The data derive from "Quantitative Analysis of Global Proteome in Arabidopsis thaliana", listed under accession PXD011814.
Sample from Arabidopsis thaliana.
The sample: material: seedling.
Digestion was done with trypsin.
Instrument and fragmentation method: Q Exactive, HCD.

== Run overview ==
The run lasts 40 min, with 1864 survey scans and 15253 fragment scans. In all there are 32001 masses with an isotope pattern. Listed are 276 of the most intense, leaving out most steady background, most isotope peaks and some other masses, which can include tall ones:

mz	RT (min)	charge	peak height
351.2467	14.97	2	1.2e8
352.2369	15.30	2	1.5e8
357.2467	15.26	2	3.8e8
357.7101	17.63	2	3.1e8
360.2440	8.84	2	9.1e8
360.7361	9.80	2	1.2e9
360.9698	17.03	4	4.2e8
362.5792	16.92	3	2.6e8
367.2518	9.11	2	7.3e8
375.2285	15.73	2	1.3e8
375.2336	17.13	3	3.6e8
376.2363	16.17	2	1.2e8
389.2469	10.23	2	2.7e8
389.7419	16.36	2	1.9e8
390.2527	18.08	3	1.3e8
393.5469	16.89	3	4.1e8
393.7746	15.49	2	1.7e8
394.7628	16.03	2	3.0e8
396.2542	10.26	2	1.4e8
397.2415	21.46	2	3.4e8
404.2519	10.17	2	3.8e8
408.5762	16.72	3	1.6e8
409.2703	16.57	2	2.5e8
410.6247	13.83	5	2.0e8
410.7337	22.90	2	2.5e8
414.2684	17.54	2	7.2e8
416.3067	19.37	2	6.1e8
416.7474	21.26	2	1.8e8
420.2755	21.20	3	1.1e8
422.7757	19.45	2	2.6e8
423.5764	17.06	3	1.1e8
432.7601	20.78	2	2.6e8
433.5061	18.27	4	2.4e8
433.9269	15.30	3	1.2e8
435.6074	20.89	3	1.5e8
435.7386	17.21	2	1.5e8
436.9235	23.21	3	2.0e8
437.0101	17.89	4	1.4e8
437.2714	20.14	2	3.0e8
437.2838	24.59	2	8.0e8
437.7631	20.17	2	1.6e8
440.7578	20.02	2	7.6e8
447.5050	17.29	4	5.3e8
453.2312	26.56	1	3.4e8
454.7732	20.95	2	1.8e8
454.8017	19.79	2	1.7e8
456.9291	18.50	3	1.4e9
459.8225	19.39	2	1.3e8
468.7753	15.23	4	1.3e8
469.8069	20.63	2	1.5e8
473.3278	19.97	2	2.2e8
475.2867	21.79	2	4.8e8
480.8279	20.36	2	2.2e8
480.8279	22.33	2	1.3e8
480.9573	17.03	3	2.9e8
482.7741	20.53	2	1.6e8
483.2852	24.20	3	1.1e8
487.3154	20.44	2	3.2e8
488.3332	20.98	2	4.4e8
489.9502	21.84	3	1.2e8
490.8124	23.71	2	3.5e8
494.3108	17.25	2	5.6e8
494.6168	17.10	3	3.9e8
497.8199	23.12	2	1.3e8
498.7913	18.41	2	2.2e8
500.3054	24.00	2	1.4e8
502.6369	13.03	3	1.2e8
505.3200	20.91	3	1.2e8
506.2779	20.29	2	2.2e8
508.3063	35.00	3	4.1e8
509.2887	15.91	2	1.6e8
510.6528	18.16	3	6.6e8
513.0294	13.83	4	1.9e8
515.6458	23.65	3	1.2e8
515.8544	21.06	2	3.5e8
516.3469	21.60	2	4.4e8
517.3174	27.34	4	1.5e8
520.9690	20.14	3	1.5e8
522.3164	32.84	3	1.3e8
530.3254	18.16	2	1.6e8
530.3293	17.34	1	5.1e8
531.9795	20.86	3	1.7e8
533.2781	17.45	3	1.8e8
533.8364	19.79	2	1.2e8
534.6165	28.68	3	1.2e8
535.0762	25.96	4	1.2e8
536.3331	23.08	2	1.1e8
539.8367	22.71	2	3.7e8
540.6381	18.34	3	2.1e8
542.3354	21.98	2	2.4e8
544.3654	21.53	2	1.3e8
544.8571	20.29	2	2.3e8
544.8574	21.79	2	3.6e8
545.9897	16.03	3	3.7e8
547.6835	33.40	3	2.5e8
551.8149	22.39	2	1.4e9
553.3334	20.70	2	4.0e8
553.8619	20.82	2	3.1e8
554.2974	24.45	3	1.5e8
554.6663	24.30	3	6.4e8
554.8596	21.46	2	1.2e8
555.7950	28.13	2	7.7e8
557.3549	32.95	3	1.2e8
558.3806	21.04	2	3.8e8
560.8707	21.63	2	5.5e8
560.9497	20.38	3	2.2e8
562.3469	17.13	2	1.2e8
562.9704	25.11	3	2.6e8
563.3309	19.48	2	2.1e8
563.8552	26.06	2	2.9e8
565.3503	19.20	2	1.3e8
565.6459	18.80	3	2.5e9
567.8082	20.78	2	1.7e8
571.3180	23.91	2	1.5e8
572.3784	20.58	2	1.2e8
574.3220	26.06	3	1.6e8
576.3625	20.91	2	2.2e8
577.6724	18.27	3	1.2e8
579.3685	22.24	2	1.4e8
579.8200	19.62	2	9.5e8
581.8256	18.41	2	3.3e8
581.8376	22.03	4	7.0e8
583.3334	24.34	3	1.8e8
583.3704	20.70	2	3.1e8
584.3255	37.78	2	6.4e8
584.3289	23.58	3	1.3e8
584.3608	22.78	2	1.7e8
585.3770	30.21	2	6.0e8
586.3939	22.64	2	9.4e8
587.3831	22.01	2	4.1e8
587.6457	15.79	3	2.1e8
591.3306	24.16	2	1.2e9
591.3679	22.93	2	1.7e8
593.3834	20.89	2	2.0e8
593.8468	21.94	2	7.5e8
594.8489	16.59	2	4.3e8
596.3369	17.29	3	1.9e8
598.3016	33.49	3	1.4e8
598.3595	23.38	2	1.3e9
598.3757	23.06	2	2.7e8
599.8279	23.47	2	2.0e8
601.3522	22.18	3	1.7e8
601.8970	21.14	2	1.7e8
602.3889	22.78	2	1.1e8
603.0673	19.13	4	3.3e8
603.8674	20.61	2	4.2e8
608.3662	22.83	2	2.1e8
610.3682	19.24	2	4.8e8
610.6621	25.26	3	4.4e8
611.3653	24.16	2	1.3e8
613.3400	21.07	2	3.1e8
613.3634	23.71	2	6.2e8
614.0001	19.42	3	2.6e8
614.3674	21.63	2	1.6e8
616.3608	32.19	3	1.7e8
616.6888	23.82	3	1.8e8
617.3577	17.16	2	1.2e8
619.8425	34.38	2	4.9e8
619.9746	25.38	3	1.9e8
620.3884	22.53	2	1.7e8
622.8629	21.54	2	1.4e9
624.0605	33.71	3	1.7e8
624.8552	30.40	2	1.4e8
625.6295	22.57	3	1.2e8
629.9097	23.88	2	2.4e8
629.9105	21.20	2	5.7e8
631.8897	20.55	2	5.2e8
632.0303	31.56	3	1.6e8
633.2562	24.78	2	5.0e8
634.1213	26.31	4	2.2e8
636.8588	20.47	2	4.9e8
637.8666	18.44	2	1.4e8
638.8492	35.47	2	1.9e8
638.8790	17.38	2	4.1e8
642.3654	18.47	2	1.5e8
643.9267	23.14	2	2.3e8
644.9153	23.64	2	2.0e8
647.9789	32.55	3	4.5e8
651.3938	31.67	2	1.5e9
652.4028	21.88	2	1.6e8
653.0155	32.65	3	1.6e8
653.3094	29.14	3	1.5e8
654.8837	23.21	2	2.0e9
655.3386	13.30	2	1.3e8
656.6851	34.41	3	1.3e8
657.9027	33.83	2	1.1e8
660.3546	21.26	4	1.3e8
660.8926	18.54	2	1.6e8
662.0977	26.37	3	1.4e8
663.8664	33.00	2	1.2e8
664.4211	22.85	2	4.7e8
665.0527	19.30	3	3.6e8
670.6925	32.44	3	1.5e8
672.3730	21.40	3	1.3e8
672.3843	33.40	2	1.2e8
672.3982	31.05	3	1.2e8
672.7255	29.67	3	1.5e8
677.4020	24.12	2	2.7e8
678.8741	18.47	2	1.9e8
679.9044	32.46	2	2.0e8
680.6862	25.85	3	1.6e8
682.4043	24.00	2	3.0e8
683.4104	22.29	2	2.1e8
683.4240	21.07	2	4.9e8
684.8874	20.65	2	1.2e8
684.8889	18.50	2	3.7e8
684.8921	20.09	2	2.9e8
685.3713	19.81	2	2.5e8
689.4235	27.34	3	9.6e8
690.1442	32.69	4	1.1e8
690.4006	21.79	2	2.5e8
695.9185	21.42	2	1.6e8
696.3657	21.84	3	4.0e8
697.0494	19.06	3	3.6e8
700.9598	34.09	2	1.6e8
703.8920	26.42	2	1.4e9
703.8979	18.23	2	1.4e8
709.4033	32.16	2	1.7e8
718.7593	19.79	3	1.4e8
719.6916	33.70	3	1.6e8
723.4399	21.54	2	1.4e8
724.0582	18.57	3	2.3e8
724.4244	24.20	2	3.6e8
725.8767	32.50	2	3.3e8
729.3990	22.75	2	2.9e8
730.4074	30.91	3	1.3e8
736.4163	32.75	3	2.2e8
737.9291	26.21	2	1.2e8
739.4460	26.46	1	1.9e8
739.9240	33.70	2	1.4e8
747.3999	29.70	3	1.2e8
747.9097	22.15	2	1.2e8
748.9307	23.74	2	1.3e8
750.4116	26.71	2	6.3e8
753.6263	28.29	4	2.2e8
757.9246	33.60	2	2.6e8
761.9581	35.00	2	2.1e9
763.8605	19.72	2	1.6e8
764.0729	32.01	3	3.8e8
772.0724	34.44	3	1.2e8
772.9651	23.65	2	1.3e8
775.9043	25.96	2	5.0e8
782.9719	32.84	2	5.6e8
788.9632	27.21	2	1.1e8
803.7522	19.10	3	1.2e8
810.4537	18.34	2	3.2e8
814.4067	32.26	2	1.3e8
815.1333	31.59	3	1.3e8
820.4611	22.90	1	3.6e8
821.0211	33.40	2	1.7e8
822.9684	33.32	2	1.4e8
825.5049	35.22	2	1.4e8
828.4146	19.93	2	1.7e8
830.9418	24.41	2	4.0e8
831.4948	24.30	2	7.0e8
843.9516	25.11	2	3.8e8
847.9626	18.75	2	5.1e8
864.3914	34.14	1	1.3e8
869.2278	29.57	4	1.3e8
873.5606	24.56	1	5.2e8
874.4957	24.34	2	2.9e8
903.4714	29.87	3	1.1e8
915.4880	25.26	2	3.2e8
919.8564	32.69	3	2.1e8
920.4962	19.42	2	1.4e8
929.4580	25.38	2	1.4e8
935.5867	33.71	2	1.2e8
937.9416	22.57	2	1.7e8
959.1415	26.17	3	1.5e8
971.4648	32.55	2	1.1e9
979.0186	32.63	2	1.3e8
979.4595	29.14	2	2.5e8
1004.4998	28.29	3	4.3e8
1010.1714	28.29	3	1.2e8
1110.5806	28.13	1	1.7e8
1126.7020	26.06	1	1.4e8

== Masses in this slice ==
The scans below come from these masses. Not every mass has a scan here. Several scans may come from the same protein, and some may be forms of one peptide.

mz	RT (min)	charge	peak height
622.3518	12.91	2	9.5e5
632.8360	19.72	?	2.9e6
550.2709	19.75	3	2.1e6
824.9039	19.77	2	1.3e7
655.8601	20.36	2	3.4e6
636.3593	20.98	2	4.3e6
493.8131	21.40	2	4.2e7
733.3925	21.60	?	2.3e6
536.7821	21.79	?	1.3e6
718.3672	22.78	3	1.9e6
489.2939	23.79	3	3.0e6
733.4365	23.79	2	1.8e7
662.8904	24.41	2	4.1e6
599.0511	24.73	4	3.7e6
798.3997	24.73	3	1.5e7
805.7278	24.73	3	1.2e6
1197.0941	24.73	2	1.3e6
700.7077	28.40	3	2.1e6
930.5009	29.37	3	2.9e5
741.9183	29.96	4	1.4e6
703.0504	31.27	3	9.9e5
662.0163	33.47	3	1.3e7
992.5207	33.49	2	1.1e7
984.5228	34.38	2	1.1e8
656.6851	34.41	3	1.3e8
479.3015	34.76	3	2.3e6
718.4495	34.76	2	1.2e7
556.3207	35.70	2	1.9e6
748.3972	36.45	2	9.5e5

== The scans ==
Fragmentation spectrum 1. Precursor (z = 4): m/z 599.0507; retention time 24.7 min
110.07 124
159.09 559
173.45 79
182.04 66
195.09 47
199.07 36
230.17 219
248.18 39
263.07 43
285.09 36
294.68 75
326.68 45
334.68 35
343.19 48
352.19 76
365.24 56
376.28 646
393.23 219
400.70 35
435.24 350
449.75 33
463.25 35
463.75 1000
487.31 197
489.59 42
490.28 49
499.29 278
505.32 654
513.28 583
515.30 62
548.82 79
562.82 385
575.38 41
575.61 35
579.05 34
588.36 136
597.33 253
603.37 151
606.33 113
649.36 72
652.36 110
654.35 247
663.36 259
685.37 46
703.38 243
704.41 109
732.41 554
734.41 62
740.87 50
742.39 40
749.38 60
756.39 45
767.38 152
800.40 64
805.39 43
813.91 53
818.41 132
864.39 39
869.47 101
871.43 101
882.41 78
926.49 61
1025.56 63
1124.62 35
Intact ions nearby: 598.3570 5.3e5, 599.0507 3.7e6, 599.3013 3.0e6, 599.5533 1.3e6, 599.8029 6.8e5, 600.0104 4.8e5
What each peak is:
376.28: y1
505.32: y2
652.36: y3
326.68: y3^2
767.38: y4
882.41: y5
393.23: b1
490.28: b2
603.37: b3
732.41: b4
869.47: b5
435.24: b5^2
926.49: b6
463.75: b6^2
1025.56: b7
513.28: b7^2
562.82: b8^2
606.33: b9^2
663.36: b10^2
756.39: b11^2
813.91: b12^2
871.43: b13^2
487.31: y2-H2O
588.36: y3-CH4SO
294.68: y3-CH4SO^2
703.38: y4-CH4SO
749.38: y4-H2O
818.41: y5-CH4SO
864.39: y5-H2O
597.33: b9-H2O^2
654.35: b10-H2O^2
805.39: b12-NH3^2
365.24: a1
195.09: int HG
263.07: int DM[+15.9949]
110.07: Imm-H
159.09: Imm-W
230.17: tag ion
Putative peptide: [+229.1629]-YPIEHGVVSNWDDM[+15.9949]EK[+229.1629]
Certainty: high, 99%
Could also be: none in contention
Protein: Actin-8 (ACT8, Q96293) (or a close relative)

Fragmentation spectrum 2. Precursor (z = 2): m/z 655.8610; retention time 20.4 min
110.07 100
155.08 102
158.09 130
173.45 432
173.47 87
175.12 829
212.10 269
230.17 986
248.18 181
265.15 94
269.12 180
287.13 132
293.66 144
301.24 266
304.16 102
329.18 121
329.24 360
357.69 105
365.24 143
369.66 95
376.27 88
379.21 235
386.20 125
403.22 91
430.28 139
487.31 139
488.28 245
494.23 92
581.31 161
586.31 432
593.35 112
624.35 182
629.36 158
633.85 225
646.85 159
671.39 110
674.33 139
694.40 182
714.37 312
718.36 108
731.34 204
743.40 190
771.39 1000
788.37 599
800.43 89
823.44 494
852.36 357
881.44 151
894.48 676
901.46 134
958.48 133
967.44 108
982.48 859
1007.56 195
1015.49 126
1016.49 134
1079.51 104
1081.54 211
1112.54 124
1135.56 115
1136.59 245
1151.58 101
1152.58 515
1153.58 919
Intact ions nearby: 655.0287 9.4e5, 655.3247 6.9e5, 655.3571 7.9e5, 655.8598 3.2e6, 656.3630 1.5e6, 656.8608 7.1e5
What each peak is:
175.12: y1
304.16: y2
488.28: y4
718.36: y6
881.44: y7
982.48: y8
329.24: b1
430.28: b2
593.35: b3
694.40: b4
823.44: b5
894.48: b6
1007.56: b7
1136.59: b8
158.09: y1-NH3
287.13: y2-NH3
301.24: a1
646.85: precursor-H2O^2
230.17: tag ion
Putative peptide: [+229.1629]-VTYTEAIER
Certainty: high, 99%
Could also be: none in contention
Protein: Asparagine--tRNA ligase, cytoplasmic 3 (SYNC3, Q9SSK1)

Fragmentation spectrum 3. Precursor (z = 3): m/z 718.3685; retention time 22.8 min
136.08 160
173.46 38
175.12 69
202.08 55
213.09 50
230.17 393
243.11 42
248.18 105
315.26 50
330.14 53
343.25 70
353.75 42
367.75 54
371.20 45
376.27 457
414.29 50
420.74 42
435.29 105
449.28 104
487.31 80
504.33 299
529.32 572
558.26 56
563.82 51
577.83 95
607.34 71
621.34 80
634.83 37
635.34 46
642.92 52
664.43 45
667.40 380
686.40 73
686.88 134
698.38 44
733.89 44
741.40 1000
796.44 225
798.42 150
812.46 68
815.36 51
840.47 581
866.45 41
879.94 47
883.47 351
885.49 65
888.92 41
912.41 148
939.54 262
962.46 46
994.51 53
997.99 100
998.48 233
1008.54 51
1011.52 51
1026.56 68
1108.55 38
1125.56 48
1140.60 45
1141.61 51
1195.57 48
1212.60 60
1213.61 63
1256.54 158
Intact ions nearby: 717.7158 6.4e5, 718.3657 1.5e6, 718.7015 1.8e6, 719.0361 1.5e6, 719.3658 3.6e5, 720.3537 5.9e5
What each peak is:
175.12: y1
558.26: y4
815.36: y7
912.41: y8
1256.54: y11
888.92: y13^2
367.75: b2^2
449.28: b3^2
577.83: b5^2
621.34: b6^2
698.38: b8^2
733.89: b9^2
798.42: b10^2
879.94: b11^2
136.08: Imm-Y
230.17: tag ion
Putative peptide: [+229.1629]-FK[+229.1629]YPC[+57.0215]SPGAEYYGR
Certainty: high, 99%
Could also be: none in contention
Protein: Chitinase-like protein 1 (CTL1, Q9MA41)
Probable second peptide in the scan: [+229.1629]-LADPDVVSNQSEYQK[+229.1629] [z=3] - y1 376.27, b2 414.29, y2 504.33, b3 529.32, y3 667.40, b5 741.40, y4 796.44, b6 840.47, y5 883.47, b7 939.54, y6 1011.52, b8 1026.56, b9 1140.60, y8 1212.60

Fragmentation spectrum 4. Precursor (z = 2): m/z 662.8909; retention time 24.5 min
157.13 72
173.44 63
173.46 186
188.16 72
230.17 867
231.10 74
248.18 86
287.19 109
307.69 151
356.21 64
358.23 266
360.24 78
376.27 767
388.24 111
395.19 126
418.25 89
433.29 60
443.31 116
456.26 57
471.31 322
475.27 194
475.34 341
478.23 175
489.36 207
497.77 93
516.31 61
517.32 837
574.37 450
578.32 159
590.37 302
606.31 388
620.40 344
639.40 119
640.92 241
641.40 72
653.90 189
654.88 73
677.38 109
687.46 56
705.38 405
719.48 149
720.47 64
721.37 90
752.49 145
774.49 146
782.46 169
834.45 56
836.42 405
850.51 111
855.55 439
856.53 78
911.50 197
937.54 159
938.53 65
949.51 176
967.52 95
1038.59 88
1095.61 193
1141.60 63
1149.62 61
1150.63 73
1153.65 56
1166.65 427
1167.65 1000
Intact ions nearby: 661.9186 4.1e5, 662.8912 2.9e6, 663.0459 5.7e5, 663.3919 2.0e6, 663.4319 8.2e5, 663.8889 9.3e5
What each peak is:
376.27: y1
489.36: y2
620.40: y3
719.48: y4
360.24: y4^2
850.51: y5
937.54: y6
1038.59: y7
287.19: b1
388.24: b2
475.27: b3
606.31: b4
705.38: b5
836.42: b6
949.51: b7
677.38: a5
230.17: tag ion
Putative peptide: [+229.1629]-GTSMVMLK[+229.1629]
Certainty: high, 99%
Could also be: none in contention
Protein: Nudix hydrolase 3 (NUDT3, Q8L831)
Probable second peptide in the scan: [+229.1629]-GAIPALPTK[+229.1629] [z=2] - b2 358.23, b3 471.31, y3 574.37, b5 639.40, y4 687.46, b6 752.49, y6 855.55

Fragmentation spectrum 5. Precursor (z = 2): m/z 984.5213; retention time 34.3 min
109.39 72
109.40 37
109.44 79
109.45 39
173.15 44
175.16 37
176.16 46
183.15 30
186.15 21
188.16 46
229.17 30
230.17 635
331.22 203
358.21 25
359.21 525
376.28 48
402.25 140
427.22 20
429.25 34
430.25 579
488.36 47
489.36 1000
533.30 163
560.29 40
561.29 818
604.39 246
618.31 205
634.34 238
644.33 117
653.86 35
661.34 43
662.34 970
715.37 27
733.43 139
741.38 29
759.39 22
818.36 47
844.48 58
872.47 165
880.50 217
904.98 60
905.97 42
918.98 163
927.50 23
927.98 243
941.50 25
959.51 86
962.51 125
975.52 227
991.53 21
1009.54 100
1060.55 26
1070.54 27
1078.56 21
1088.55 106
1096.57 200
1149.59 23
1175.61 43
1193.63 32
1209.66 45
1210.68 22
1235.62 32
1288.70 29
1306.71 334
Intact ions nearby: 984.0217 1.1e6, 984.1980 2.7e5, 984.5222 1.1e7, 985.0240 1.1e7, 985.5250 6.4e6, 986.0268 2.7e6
What each peak is:
489.36: y2
604.39: y3
733.43: y4
880.50: y5
1009.54: y6
1096.57: y7
1209.66: y8
1306.71: y9
653.86: y9^2
359.21: b1
430.25: b2
561.29: b3
662.34: b4
759.39: b5
872.47: b6
959.51: b7
1088.55: b8
1235.62: b9
918.98: b12^2
991.53: y6-H2O
1078.56: y7-H2O
1288.70: y9-H2O
644.33: b4-H2O
741.38: b5-H2O
941.50: b7-H2O
1070.54: b8-H2O
331.22: a1
402.25: a2
533.30: a3
634.34: a4
844.48: a6
1060.55: a8
975.52: precursor-H2O^2
427.22: int PLSE
230.17: tag ion
Putative peptide: [+229.1629]-EAMTPLSEFEDK[+229.1629]L
Certainty: high, 99%
Could also be: none in contention
Protein: Elongation factor 2 (LOS1, Q9ASR1)

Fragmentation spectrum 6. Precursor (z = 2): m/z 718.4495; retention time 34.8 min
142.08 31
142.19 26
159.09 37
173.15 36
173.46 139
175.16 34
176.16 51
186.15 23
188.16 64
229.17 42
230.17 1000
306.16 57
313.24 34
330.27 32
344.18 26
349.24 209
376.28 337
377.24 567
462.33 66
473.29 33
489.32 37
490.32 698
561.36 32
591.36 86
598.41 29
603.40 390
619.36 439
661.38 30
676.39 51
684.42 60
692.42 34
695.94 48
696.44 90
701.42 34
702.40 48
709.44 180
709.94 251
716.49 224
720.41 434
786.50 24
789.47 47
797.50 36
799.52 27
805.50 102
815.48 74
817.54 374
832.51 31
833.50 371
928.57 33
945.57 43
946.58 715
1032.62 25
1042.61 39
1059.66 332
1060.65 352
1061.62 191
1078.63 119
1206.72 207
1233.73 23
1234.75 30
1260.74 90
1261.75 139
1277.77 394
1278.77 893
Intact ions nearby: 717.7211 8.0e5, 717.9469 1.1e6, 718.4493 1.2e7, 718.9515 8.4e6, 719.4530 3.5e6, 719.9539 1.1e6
What each peak is:
376.28: y1
603.40: y3
716.49: y4
817.54: y5
1059.66: y7
377.24: b1
490.32: b2
619.36: b3
720.41: b4
833.50: b5
946.58: b6
473.29: y2-NH3
799.52: y5-H2O
702.40: b4-H2O
815.48: b5-H2O
928.57: b6-H2O
1042.61: b7-H2O
349.24: a1
462.33: a2
591.36: a3
692.42: a4
805.50: a5
709.44: precursor-H2O^2
709.94: precursor-NH3^2
344.18: int LET
230.17: tag ion
Putative peptide: [+229.1629]-FLETLLNK[+229.1629]
Certainty: high, 99%
Could also be: none in contention
Protein: GDSL esterase/lipase At3g48460 (At3g48460, Q9STM6)

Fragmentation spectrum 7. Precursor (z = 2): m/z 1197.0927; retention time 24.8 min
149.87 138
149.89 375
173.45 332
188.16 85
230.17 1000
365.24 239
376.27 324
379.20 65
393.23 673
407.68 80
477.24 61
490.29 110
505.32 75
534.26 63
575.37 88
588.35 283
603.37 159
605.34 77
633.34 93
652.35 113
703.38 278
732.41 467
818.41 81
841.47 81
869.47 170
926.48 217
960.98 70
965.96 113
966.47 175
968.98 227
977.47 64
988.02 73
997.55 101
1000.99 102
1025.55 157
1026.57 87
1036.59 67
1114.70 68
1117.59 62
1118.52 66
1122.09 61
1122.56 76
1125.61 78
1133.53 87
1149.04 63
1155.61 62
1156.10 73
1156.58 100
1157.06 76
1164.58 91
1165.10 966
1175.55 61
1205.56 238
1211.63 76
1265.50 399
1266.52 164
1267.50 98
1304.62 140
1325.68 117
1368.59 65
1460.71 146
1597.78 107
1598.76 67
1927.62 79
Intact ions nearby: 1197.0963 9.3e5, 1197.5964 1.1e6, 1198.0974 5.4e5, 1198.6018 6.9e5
The same neutral mass as scan 1, in a different charge state and at about the same time. Shared peaks include that scan's b3, b4, b5, b6, b7, y1, y2 and y3.
What each peak is:
376.27: y1
505.32: y2
652.35: y3
1000.99: y15^2
393.23: b1
490.29: b2
603.37: b3
732.41: b4
869.47: b5
926.48: b6
1025.55: b7
588.35: y3-CH4SO
703.38: y4-CH4SO
818.41: y5-CH4SO
1205.56: y8-CH4SO
1460.71: y11-CH4SO
1597.78: y12-CH4SO
968.98: y15-CH4SO^2
365.24: a1
575.37: a3
534.26: int PIEHG
230.17: tag ion
Putative peptide: [+229.1629]-YPIEHGVVSNWDDM[+15.9949]EK[+229.1629]
Certainty: high, 99%
Could also be: none in contention
Protein: Actin-8 (ACT8, Q96293) (or a close relative)

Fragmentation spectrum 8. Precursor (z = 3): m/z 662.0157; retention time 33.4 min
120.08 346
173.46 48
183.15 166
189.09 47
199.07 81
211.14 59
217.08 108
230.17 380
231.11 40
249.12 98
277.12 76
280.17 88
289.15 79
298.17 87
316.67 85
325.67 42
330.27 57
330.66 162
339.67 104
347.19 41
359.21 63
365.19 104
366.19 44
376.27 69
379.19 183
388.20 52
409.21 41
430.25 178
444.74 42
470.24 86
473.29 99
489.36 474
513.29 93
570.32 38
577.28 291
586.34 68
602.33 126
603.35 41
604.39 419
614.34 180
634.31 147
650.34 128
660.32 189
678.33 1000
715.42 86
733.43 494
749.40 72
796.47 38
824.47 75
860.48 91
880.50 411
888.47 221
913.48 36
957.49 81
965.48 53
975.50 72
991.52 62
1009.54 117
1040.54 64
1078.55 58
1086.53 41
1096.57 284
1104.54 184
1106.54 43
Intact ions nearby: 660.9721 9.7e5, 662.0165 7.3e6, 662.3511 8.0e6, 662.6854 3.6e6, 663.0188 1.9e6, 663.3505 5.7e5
Against scan 5, the neutral mass is about 16.00 Da heavier. Shared peaks include scan 5's b1, b2, y2, y3, y4, y5, y6 and y7. Shifted by that mass: scan 5's b3 to 577.28, b4 to 678.33, b6 to 888.47, b7 to 975.50, b8 to 1104.54.
What each peak is:
489.36: y2
604.39: y3
733.43: y4
880.50: y5
1009.54: y6
1096.57: y7
359.21: b1
430.25: b2
577.28: b3
678.33: b4
888.47: b6
975.50: b7
1104.54: b8
715.42: y4-H2O
991.52: y6-H2O
1078.55: y7-H2O
513.29: b3-CH4SO
614.34: b4-CH4SO
660.32: b4-H2O
824.47: b6-CH4SO
957.49: b7-H2O
1040.54: b8-CH4SO
1086.53: b8-H2O
650.34: a4
860.48: a6
183.15: int PL-CO
189.09: int SE-CO
199.07: int SE-H2O
211.14: int PL
217.08: int SE
249.12: int EF-CO
277.12: int EF
280.17: int PLS-H2O
298.17: int PLS
473.29: int DK[+229.1629]
602.33: int EDK[+229.1629]
749.40: int FEDK[+229.1629]
120.08: Imm-F
230.17: tag ion
Putative peptide: [+229.1629]-EAM[+15.9949]TPLSEFEDK[+229.1629]L
Certainty: high, 99%
Could also be: none in contention
Protein: Elongation factor 2 (LOS1, Q9ASR1)

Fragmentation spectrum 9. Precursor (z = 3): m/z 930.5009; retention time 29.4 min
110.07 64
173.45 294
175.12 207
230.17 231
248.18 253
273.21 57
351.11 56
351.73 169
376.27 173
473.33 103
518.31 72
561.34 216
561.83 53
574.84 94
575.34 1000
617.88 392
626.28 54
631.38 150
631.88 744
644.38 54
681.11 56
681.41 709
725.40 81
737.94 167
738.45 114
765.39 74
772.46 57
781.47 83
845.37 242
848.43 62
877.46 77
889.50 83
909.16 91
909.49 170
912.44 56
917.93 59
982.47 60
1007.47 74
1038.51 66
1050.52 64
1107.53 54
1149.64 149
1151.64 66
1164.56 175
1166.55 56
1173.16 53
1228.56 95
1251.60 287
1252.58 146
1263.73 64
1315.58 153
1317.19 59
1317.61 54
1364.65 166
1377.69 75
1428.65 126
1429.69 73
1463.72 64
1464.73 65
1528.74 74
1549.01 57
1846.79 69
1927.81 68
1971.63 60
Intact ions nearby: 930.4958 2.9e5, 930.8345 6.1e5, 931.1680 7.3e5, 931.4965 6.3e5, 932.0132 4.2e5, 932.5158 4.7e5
What each peak is:
175.12: y1
765.39: y7
912.44: y8
1228.56: y12
1315.58: y13
1428.65: y14
351.73: b2^2
518.31: b5^2
1149.64: b6
575.34: b6^2
631.88: b7^2
681.41: b8^2
737.94: b9^2
781.47: b10^2
1050.52: y10-CH4SO
1164.56: y12-CH4SO
1251.60: y13-CH4SO
772.46: b10-H2O^2
909.16: precursor-CH4SO^3
230.17: tag ion
909.49: precursor-CH4SO^3 M+1
Putative peptide: [+229.1629]-K[+229.1629]DLYGNIVLSGGTTM[+15.9949]FSGIADR
Certainty: fairly high, 90%
Could also be: none in contention
Protein: Actin-8 (ACT8, Q96293) (or a close relative)

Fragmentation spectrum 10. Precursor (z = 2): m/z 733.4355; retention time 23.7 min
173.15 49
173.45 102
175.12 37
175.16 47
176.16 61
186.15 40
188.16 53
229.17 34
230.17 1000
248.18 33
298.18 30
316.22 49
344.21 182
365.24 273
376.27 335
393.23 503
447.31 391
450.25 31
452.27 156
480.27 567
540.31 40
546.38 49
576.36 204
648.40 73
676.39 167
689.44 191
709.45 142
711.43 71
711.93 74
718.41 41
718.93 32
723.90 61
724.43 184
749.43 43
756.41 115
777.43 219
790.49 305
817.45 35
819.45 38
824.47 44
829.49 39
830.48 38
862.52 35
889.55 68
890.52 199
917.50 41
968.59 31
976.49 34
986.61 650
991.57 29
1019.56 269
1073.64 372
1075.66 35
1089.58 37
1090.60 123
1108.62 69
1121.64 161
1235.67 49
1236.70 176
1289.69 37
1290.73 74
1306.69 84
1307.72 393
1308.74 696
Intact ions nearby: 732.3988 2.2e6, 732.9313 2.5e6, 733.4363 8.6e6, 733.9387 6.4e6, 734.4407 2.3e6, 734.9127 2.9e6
What each peak is:
376.27: y1
447.31: y2
576.36: y3
689.44: y4
790.49: y5
889.55: y6
986.61: y7
1073.64: y8
393.23: b1
480.27: b2
676.39: b4
777.43: b5
890.52: b6
1019.56: b7
1090.60: b8
968.59: y7-H2O
365.24: a1
452.27: a2
862.52: a6
991.57: a7
724.43: precursor-H2O^2
298.18: int PVT
540.31: int PVTLE
230.17: tag ion
Putative peptide: [+229.1629]-YSPVTLEAK[+229.1629]
Certainty: high, 99%
Could also be: none in contention
Protein: Nudix hydrolase 3 (NUDT3, Q8L831)

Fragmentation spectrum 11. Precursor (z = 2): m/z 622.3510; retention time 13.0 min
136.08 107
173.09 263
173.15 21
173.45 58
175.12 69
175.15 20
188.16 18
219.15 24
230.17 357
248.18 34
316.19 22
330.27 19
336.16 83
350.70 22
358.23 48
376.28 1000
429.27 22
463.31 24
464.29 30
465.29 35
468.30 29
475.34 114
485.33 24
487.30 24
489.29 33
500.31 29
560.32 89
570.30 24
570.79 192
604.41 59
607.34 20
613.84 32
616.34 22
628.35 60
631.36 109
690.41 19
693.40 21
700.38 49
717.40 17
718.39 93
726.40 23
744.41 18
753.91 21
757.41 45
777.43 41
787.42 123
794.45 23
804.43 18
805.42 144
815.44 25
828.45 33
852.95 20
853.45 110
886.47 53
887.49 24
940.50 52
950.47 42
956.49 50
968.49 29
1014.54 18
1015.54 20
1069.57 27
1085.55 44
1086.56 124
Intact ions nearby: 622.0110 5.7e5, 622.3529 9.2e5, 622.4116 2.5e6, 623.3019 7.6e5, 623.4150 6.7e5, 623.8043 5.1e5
What each peak is:
175.12: y1
487.30: y4
616.34: y5
744.41: y6
815.44: y7
886.47: y8
358.23: b1
429.27: b2
500.31: b3
757.41: b5
828.45: b6
956.49: b7
1069.57: b8
726.40: y6-H2O
613.84: precursor-NH3^2
230.17: tag ion
Putative peptide: [+229.1629]-QAAQEAQIR
Certainty: fairly high, 90%
Could also be: none in contention
Protein: Golgin candidate 5 (GC5, Q0WVL7)

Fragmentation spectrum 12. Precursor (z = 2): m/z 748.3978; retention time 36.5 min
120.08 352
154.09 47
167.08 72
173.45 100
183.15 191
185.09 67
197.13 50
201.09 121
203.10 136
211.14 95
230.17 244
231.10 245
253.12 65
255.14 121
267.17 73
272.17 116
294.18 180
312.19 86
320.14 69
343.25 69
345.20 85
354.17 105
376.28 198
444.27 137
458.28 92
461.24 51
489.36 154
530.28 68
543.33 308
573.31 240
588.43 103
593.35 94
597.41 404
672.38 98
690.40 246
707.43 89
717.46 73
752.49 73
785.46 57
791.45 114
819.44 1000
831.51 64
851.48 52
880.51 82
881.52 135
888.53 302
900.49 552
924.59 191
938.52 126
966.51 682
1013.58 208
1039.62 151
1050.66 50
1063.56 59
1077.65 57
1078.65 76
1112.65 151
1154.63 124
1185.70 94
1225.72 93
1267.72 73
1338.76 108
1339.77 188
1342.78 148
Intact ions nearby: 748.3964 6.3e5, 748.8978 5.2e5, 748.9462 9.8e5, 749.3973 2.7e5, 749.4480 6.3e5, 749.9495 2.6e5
What each peak is:
320.14: y3
530.28: y5
345.20: b1
444.27: b2
543.33: b3
690.40: b4
819.44: b5
966.51: b6
1063.56: b7
201.09: y2-H2O
791.45: a5
938.52: a6
294.18: int PIT-H2O
312.19: int PIT
120.08: Imm-F
230.17: tag ion
Putative peptide: [+229.1629]-DVVFEFPITEA
Certainty: high, 99%
Could also be: none in contention
Protein: Small ribosomal subunit protein eS7z (RPS7A, Q9C514)

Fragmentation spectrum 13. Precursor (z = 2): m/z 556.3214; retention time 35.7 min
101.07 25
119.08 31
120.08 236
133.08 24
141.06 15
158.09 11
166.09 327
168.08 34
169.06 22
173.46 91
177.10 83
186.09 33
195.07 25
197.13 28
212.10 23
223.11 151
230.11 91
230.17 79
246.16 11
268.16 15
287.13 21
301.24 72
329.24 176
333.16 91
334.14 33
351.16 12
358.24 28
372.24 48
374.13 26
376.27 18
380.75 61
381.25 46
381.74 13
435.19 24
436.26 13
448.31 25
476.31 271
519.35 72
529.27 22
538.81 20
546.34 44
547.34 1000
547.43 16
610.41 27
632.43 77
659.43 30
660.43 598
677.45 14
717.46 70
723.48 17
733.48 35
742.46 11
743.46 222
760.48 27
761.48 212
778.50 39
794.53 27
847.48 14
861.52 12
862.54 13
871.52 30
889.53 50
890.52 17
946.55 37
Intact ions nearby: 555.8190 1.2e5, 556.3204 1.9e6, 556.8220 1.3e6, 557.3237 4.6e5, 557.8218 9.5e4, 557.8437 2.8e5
What each peak is:
166.09: y1
223.11: y2
351.16: y3
329.24: b1
476.31: b2
547.34: b3
660.43: b4
761.48: b5
889.53: b6
946.55: b7
333.16: y3-H2O
334.14: y3-NH3
435.19: y4-NH3
743.46: b5-H2O
871.52: b6-H2O
301.24: a1
448.31: a2
519.35: a3
632.43: a4
733.48: a5
158.09: int QG-CO
186.09: int QG
212.10: int TQ-H2O
230.11: int TQ
287.13: int TQG
101.07: Imm-Q
120.08: Imm-F
230.17: tag ion
Putative peptide: [+229.1629]-VFALTQGF
Certainty: high, 99%
Could also be: none in contention
Protein: tRNase Z TRZ1 (TRZ1, Q8LGU7)

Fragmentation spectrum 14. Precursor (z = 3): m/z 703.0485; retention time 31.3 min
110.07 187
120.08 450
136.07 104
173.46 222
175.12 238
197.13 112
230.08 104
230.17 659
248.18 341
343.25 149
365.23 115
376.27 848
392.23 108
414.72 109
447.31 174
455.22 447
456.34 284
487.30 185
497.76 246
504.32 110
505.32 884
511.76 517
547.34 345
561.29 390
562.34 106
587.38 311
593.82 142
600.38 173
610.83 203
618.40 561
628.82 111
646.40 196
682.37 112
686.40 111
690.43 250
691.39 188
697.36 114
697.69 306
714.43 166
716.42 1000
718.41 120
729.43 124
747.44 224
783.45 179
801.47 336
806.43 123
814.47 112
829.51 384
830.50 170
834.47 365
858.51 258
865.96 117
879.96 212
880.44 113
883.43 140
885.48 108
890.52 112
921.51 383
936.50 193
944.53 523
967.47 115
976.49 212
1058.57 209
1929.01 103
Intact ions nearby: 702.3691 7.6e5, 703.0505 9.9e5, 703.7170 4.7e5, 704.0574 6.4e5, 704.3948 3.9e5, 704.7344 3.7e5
What each peak is:
376.27: y1
505.32: y2
618.40: y3
747.44: y4
834.47: y5
921.51: y6
343.25: b1
456.34: b2
587.38: b3
716.42: b4
829.51: b5
944.53: b6
1058.57: b7
487.30: y2-H2O
600.38: y3-H2O
729.43: y4-H2O
697.36: precursor-NH3^3
230.08: int DN
230.17: tag ion
Putative peptide: [+229.1629]-LLMEIDNQSSEIEK[+229.1629]
Certainty: high, 99%
Could also be: none in contention
Protein: hypothetical protein (AT9943_LOCUS22579, A0A7G2FHF4)

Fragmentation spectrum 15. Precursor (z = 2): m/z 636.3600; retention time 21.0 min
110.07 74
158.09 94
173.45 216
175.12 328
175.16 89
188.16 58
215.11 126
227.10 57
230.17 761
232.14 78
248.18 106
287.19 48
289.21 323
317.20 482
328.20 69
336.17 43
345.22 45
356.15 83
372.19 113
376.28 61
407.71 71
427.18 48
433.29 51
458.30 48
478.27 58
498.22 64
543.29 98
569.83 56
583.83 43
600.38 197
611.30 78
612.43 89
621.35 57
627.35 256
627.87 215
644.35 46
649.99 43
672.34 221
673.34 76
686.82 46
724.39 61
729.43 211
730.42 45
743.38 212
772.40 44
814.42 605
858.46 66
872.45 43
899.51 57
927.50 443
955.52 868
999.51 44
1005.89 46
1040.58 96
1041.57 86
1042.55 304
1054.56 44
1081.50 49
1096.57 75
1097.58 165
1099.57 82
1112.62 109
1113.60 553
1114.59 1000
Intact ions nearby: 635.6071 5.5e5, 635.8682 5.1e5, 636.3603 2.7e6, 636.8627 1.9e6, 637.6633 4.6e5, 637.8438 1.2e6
What each peak is:
175.12: y1
232.14: y2
345.22: y3
458.30: y4
600.38: y6
729.43: y7
858.46: y8
955.52: y9
478.27: y9^2
317.20: b1
543.29: b3
672.34: b4
743.38: b5
814.42: b6
927.50: b7
1040.58: b8
158.09: y1-NH3
215.11: y2-NH3
328.20: y3-NH3
289.21: a1
899.51: a7
627.35: precursor-H2O^2
227.10: int PE
356.15: int PEE
611.30: int PEEAAL
230.17: tag ion
Putative peptide: [+229.1629]-SPEEAALIGR
Certainty: high, 99%
Could also be: none in contention
Protein: Riboflavin biosynthesis protein PYRR, chloroplastic (PYRR, Q9STY4)

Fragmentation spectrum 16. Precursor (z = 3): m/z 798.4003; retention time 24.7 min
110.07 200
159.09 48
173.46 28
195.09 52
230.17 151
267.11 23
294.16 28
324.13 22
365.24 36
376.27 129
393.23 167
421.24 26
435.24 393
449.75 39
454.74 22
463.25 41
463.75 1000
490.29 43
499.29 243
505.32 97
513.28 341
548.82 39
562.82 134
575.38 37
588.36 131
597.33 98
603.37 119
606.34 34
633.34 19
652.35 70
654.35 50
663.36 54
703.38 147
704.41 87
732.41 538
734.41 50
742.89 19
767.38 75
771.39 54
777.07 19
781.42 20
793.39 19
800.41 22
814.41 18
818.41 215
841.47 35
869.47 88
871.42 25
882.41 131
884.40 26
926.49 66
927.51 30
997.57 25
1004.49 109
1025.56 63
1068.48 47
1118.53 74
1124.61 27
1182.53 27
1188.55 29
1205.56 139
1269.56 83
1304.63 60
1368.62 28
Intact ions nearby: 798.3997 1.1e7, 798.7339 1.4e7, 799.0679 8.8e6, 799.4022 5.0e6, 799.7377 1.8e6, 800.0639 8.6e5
The same neutral mass as scan 1, at another charge and at about the same time. Shared peaks include scan 1's b9^2, b10^2, b13^2, y1, y2, y3, y4 and y5.
What each peak is:
376.27: y1
505.32: y2
652.35: y3
767.38: y4
882.41: y5
1068.48: y6
1182.53: y7
1269.56: y8
1368.62: y9
393.23: b1
490.29: b2
603.37: b3
732.41: b4
869.47: b5
435.24: b5^2
926.49: b6
463.75: b6^2
1025.56: b7
513.28: b7^2
562.82: b8^2
606.34: b9^2
663.36: b10^2
871.42: b13^2
588.36: y3-CH4SO
703.38: y4-CH4SO
818.41: y5-CH4SO
1004.49: y6-CH4SO
1118.53: y7-CH4SO
1205.56: y8-CH4SO
1304.63: y9-CH4SO
454.74: b6-H2O^2
597.33: b9-H2O^2
654.35: b10-H2O^2
365.24: a1
575.38: a3
841.47: a5
997.57: a7
777.07: precursor-CH4SO^3
195.09: int HG
267.11: int EH
294.16: int HGV
324.13: int EHG
633.34: int PIEHGV
110.07: Imm-H
159.09: Imm-W
230.17: tag ion
Putative peptide: [+229.1629]-YPIEHGVVSNWDDM[+15.9949]EK[+229.1629]
Certainty: high, 99%
Could also be: none in contention
Protein: Actin-8 (ACT8, Q96293) (or a close relative)

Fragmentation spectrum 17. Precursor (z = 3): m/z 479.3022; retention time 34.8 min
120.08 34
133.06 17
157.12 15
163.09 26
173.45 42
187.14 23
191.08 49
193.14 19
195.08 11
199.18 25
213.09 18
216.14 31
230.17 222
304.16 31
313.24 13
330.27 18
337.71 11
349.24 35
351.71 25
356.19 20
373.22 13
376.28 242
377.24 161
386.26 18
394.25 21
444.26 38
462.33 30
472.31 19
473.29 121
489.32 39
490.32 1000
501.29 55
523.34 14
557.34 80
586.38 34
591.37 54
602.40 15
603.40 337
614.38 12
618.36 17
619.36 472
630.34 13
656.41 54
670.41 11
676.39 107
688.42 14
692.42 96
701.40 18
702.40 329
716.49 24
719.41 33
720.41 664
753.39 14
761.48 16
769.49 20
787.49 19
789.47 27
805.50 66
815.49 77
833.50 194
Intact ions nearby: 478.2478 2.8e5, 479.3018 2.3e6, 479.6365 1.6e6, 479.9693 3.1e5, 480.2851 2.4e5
Same neutral mass as scan 6, at another charge and at about the same time. Shared peaks include that scan's b1, b2, b3, b4, b5, y1, y3 and y4.
What each peak is:
376.28: y1
603.40: y3
716.49: y4
377.24: b1
490.32: b2
619.36: b3
720.41: b4
833.50: b5
586.38: y3-NH3
472.31: b2-H2O
702.40: b4-H2O
815.49: b5-H2O
349.24: a1
462.33: a2
591.37: a3
692.42: a4
805.50: a5
120.08: Imm-F
230.17: tag ion
Putative peptide: [+229.1629]-FLETLLNK[+229.1629]
Certainty: high, 99%
Could also be: none in contention
Protein: GDSL esterase/lipase At3g48460 (At3g48460, Q9STM6)

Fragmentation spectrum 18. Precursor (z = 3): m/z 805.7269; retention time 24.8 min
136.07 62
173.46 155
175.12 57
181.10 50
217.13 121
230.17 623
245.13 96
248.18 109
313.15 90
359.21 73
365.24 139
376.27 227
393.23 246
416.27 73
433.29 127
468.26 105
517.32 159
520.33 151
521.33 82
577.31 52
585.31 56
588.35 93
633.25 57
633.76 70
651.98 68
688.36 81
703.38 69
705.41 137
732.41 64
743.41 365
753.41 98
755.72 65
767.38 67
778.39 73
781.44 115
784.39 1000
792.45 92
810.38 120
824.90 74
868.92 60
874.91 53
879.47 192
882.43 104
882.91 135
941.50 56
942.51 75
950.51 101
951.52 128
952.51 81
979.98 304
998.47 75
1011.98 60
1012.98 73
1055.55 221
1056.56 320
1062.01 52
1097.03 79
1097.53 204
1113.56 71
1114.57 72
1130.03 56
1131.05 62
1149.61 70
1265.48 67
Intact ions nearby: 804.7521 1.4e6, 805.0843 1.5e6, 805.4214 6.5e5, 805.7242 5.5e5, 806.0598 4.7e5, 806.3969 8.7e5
What each peak is:
376.27: y1
767.38: y4
1011.98: y15^2
393.23: b1
732.41: b4
824.90: b12^2
882.43: b13^2
588.35: y3-CH4SO
703.38: y4-CH4SO
979.98: y15-CH4SO^2
365.24: a1
784.39: precursor-CH4SO^3
136.07: Imm-Y
230.17: tag ion
Putative peptide: [+229.1629]-YPIEHGVVSNWDDM[+15.9949]EK[+229.1629] with a sodium ion in place of a proton (+21.982 Da) (unlocalised)
Certainty: very low, 30%
Could also be: none in contention
Protein: Actin-8 (ACT8, Q96293) (or a close relative), if the peptide is right

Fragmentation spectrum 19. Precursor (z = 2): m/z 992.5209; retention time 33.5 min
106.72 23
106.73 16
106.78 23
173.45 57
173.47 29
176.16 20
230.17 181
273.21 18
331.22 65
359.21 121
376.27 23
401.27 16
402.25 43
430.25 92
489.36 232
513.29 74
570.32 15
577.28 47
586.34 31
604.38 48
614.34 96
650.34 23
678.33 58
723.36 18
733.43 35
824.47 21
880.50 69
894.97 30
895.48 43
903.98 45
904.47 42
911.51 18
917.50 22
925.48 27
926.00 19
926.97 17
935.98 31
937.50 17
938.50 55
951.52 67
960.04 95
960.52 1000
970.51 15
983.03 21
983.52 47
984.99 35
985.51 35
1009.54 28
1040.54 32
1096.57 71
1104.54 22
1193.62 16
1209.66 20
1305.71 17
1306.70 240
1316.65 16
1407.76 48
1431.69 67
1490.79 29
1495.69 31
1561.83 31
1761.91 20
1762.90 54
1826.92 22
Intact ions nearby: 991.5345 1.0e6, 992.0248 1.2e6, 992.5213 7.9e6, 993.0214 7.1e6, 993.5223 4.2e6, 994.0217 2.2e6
The same neutral mass as scan 8, at another charge and at about the same time. Recurring here: scan 8's b4, b8, y2, y3, y4, y5, y6 and y7.
What each peak is:
489.36: y2
604.38: y3
733.43: y4
880.50: y5
1009.54: y6
1096.57: y7
1209.66: y8
1306.70: y9
1407.76: y10
359.21: b1
430.25: b2
577.28: b3
678.33: b4
1104.54: b8
1495.69: b11
926.97: b12^2
1490.79: y11-CH4SO
1561.83: y12-CH4SO
513.29: b3-CH4SO
614.34: b4-CH4SO
824.47: b6-CH4SO
1040.54: b8-CH4SO
1316.65: b10-CH4SO
331.22: a1
402.25: a2
650.34: a4
960.52: precursor-CH4SO^2
983.52: precursor-H2O^2
230.17: tag ion
Putative peptide: [+229.1629]-EAM[+15.9949]TPLSEFEDK[+229.1629]L
Certainty: high, 99%
Could also be: none in contention
Protein: Elongation factor 2 (LOS1, Q9ASR1)

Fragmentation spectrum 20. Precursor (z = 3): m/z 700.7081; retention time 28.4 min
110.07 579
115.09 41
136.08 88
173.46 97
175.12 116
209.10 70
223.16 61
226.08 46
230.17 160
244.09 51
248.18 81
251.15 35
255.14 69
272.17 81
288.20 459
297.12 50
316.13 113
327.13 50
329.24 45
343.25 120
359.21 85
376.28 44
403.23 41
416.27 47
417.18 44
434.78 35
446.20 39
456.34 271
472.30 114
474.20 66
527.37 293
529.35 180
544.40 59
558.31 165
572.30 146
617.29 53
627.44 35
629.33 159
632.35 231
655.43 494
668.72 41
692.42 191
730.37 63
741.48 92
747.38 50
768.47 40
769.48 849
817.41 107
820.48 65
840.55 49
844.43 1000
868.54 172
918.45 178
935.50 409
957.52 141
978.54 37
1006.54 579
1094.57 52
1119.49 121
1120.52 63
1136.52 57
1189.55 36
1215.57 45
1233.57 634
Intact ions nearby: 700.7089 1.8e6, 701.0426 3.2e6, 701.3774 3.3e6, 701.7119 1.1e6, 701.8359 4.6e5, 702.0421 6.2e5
What each peak is:
175.12: y1
272.17: y2
632.35: y5
747.38: y6
844.43: y7
957.52: y8
1094.57: y9
329.24: b1
416.27: b2
529.35: b3
692.42: b4
820.48: b5
935.50: b6
1006.54: b7
572.30: b8^2
255.14: y2-NH3
978.54: a7
209.10: int AH
223.16: int HI-CO
244.09: int QD
251.15: int HI
327.13: int PDN
474.20: int PDNF
110.07: Imm-H
136.08: Imm-Y
230.17: tag ion
Putative peptide: [+229.1629]-VSLYQDAHIPDNFVPR
Certainty: high, 99%
Could also be: none in contention
Protein: Phospholipase D alpha 1 (PLDALPHA1, Q38882)

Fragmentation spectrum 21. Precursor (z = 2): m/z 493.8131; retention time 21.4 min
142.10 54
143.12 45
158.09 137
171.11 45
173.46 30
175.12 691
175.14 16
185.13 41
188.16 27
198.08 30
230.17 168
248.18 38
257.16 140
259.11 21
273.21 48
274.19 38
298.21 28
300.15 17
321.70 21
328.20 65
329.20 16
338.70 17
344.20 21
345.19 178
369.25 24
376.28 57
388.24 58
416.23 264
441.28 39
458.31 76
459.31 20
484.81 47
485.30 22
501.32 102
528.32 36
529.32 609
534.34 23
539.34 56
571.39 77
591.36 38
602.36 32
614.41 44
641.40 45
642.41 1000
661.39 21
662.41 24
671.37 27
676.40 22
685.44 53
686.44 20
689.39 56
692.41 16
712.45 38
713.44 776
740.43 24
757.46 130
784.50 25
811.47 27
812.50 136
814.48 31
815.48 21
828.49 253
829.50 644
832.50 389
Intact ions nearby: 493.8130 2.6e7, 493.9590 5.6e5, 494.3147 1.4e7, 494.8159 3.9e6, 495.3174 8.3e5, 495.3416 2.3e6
What each peak is:
175.12: y1
274.19: y2
458.31: y4
571.39: y5
345.19: b1
416.23: b2
529.32: b3
713.44: b5
812.50: b6
158.09: y1-NH3
257.16: y2-NH3
328.20: y3-NH3
441.28: y4-NH3
388.24: a2
501.32: a3
685.44: a5
484.81: precursor-H2O^2
485.30: precursor-NH3^2
143.12: int AV-CO
171.11: int AV
185.13: int AI
298.21: int AIL
369.25: int AILA
230.17: tag ion
Putative peptide: [+229.1629]-DAILAVR
Certainty: medium, 75%
Could also be: none in contention
Protein: Proteasome subunit alpha type-1-A (PAF1, P34066), if the peptide is right

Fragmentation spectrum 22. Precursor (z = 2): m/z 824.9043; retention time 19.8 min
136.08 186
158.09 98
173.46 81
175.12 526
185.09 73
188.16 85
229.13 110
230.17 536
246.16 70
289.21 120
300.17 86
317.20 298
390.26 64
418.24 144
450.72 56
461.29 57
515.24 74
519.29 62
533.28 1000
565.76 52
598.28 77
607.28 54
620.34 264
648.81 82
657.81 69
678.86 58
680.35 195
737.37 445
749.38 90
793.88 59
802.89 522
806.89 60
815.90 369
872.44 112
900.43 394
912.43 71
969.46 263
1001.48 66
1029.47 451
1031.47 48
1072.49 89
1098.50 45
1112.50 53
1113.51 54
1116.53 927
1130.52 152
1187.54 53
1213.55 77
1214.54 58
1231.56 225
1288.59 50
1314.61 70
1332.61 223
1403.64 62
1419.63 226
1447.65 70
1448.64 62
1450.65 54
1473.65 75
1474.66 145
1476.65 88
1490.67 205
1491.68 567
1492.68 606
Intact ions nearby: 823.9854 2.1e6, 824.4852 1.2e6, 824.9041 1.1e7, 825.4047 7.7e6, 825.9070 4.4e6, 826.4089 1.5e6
What each peak is:
175.12: y1
246.16: y2
519.29: y5
620.34: y6
749.38: y7
912.43: y8
969.46: y9
1116.53: y10
317.20: b1
418.24: b2
533.28: b3
680.35: b4
737.37: b5
900.43: b6
1029.47: b7
1130.52: b8
1231.56: b9
1332.61: b10
1403.64: b11
158.09: y1-NH3
229.13: y2-NH3
300.17: y3-NH3
1214.54: y11-NH3
607.28: y11-H2O^2
657.81: y12-H2O^2
1112.50: b8-H2O
1213.55: b9-H2O
1314.61: b10-H2O
289.21: a1
390.26: a2
1001.48: a7
815.90: precursor-H2O^2
136.08: Imm-Y
230.17: tag ion
1113.51: b8-H2O M+1
Putative peptide: [+229.1629]-STDFGYETTTAAR
Certainty: high, 99%
Could also be: none in contention
Protein: Peroxisomal membrane protein PEX14 (PEX14, Q9FXT6)

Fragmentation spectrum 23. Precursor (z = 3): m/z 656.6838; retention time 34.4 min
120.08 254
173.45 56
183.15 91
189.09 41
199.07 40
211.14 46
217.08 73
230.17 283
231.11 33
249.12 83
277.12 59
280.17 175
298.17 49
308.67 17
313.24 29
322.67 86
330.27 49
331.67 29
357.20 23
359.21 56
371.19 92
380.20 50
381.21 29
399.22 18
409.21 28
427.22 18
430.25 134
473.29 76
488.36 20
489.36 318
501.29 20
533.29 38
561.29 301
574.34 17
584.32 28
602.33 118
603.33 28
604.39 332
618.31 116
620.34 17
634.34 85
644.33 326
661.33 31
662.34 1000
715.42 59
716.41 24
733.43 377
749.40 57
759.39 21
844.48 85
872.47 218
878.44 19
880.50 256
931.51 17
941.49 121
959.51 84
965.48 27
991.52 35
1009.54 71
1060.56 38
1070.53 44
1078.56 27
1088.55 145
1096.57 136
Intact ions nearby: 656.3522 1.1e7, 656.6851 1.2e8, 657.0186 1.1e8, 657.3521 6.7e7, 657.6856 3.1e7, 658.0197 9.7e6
The same neutral mass as scan 5, at another charge and at about the same time. The peaks in common include that scan's b7, b8, y2, y3, y4, y5, y6 and y7.
What each peak is:
489.36: y2
604.39: y3
733.43: y4
880.50: y5
1009.54: y6
1096.57: y7
359.21: b1
430.25: b2
561.29: b3
662.34: b4
759.39: b5
872.47: b6
959.51: b7
1088.55: b8
715.42: y4-H2O
991.52: y6-H2O
1078.56: y7-H2O
644.33: b4-H2O
941.49: b7-H2O
1070.53: b8-H2O
533.29: a3
634.34: a4
844.48: a6
931.51: a7
1060.56: a8
183.15: int PL-CO
189.09: int SE-CO
199.07: int SE-H2O
211.14: int PL
217.08: int SE
249.12: int EF-CO
277.12: int EF
280.17: int PLS-H2O
298.17: int PLS
399.22: int TPLS
473.29: int DK[+229.1629]
584.32: int EDK[+229.1629]-H2O
602.33: int EDK[+229.1629]
749.40: int FEDK[+229.1629]
120.08: Imm-F
230.17: tag ion
Putative peptide: [+229.1629]-EAMTPLSEFEDK[+229.1629]L
Certainty: high, 99%
Could also be: none in contention
Protein: Elongation factor 2 (LOS1, Q9ASR1)

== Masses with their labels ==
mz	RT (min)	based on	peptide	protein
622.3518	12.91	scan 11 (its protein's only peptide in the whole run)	[+229.1629]-QAAQEAQIR	GC5 (rests on one peptide)
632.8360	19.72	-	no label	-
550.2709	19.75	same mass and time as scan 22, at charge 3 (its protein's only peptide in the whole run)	[+229.1629]-STDFGYETTTAAR	PEX14 (rests on one peptide)
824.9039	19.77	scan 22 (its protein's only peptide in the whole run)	[+229.1629]-STDFGYETTTAAR	PEX14 (rests on one peptide)
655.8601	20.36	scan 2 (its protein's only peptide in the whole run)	[+229.1629]-VTYTEAIER	SYNC3 (rests on one peptide)
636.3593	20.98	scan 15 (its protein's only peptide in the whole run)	[+229.1629]-SPEEAALIGR	PYRR (rests on one peptide)
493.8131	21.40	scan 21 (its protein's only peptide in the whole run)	[+229.1629]-DAILAVR (uncertain)	PAF1, if the peptide is right (rests on one peptide)
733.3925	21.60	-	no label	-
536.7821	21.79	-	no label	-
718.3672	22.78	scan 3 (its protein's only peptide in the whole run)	[+229.1629]-FK[+229.1629]YPC[+57.0215]SPGAEYYGR	CTL1 (rests on one peptide)
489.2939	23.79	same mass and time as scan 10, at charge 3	[+229.1629]-YSPVTLEAK[+229.1629]	NUDT3
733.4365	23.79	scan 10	[+229.1629]-YSPVTLEAK[+229.1629]	NUDT3
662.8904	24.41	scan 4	[+229.1629]-GTSMVMLK[+229.1629]	NUDT3
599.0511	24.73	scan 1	[+229.1629]-YPIEHGVVSNWDDM[+15.9949]EK[+229.1629]	ACT8 (or a close relative)
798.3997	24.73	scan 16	[+229.1629]-YPIEHGVVSNWDDM[+15.9949]EK[+229.1629]	ACT8 (or a close relative)
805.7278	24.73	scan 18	[+229.1629]-YPIEHGVVSNWDDM[+15.9949]EK[+229.1629], carrying a sodium ion in place of a proton (+21.982 Da) at an undetermined site (only a guess)	ACT8 (or a close relative), if the peptide is right
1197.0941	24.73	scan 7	[+229.1629]-YPIEHGVVSNWDDM[+15.9949]EK[+229.1629]	ACT8 (or a close relative)
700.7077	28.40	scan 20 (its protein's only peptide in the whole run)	[+229.1629]-VSLYQDAHIPDNFVPR	PLDALPHA1 (rests on one peptide)
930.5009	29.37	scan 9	[+229.1629]-K[+229.1629]DLYGNIVLSGGTTM[+15.9949]FSGIADR	ACT8 (or a close relative)
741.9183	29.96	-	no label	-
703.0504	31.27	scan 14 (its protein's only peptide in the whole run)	[+229.1629]-LLMEIDNQSSEIEK[+229.1629]	hypothetical protein (A0A7G2FHF4) (rests on one peptide)
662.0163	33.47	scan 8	[+229.1629]-EAM[+15.9949]TPLSEFEDK[+229.1629]L	LOS1
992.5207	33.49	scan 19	[+229.1629]-EAM[+15.9949]TPLSEFEDK[+229.1629]L	LOS1
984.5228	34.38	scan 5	[+229.1629]-EAMTPLSEFEDK[+229.1629]L	LOS1
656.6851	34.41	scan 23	[+229.1629]-EAMTPLSEFEDK[+229.1629]L	LOS1
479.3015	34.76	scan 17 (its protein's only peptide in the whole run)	[+229.1629]-FLETLLNK[+229.1629]	At3g48460 (rests on one peptide)
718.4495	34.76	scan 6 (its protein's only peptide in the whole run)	[+229.1629]-FLETLLNK[+229.1629]	At3g48460 (rests on one peptide)
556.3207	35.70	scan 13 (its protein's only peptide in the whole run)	[+229.1629]-VFALTQGF	TRZ1 (rests on one peptide)
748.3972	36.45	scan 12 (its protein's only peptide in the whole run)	[+229.1629]-DVVFEFPITEA	RPS7A (rests on one peptide)

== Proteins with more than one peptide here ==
- Scans 1, 7, 9 and 16: 2 peptides of Actin-8 (ACT8, Q96293). These scans cover residues 71-86 and 293-314 of its 377 residues. Each could also come from a close relative. Scan 18 may belong here too.
- Scans 4 and 10: 2 peptides of Nudix hydrolase 3 (NUDT3, Q8L831). These scans cover residues 204-212 and 547-554 of its 772 residues.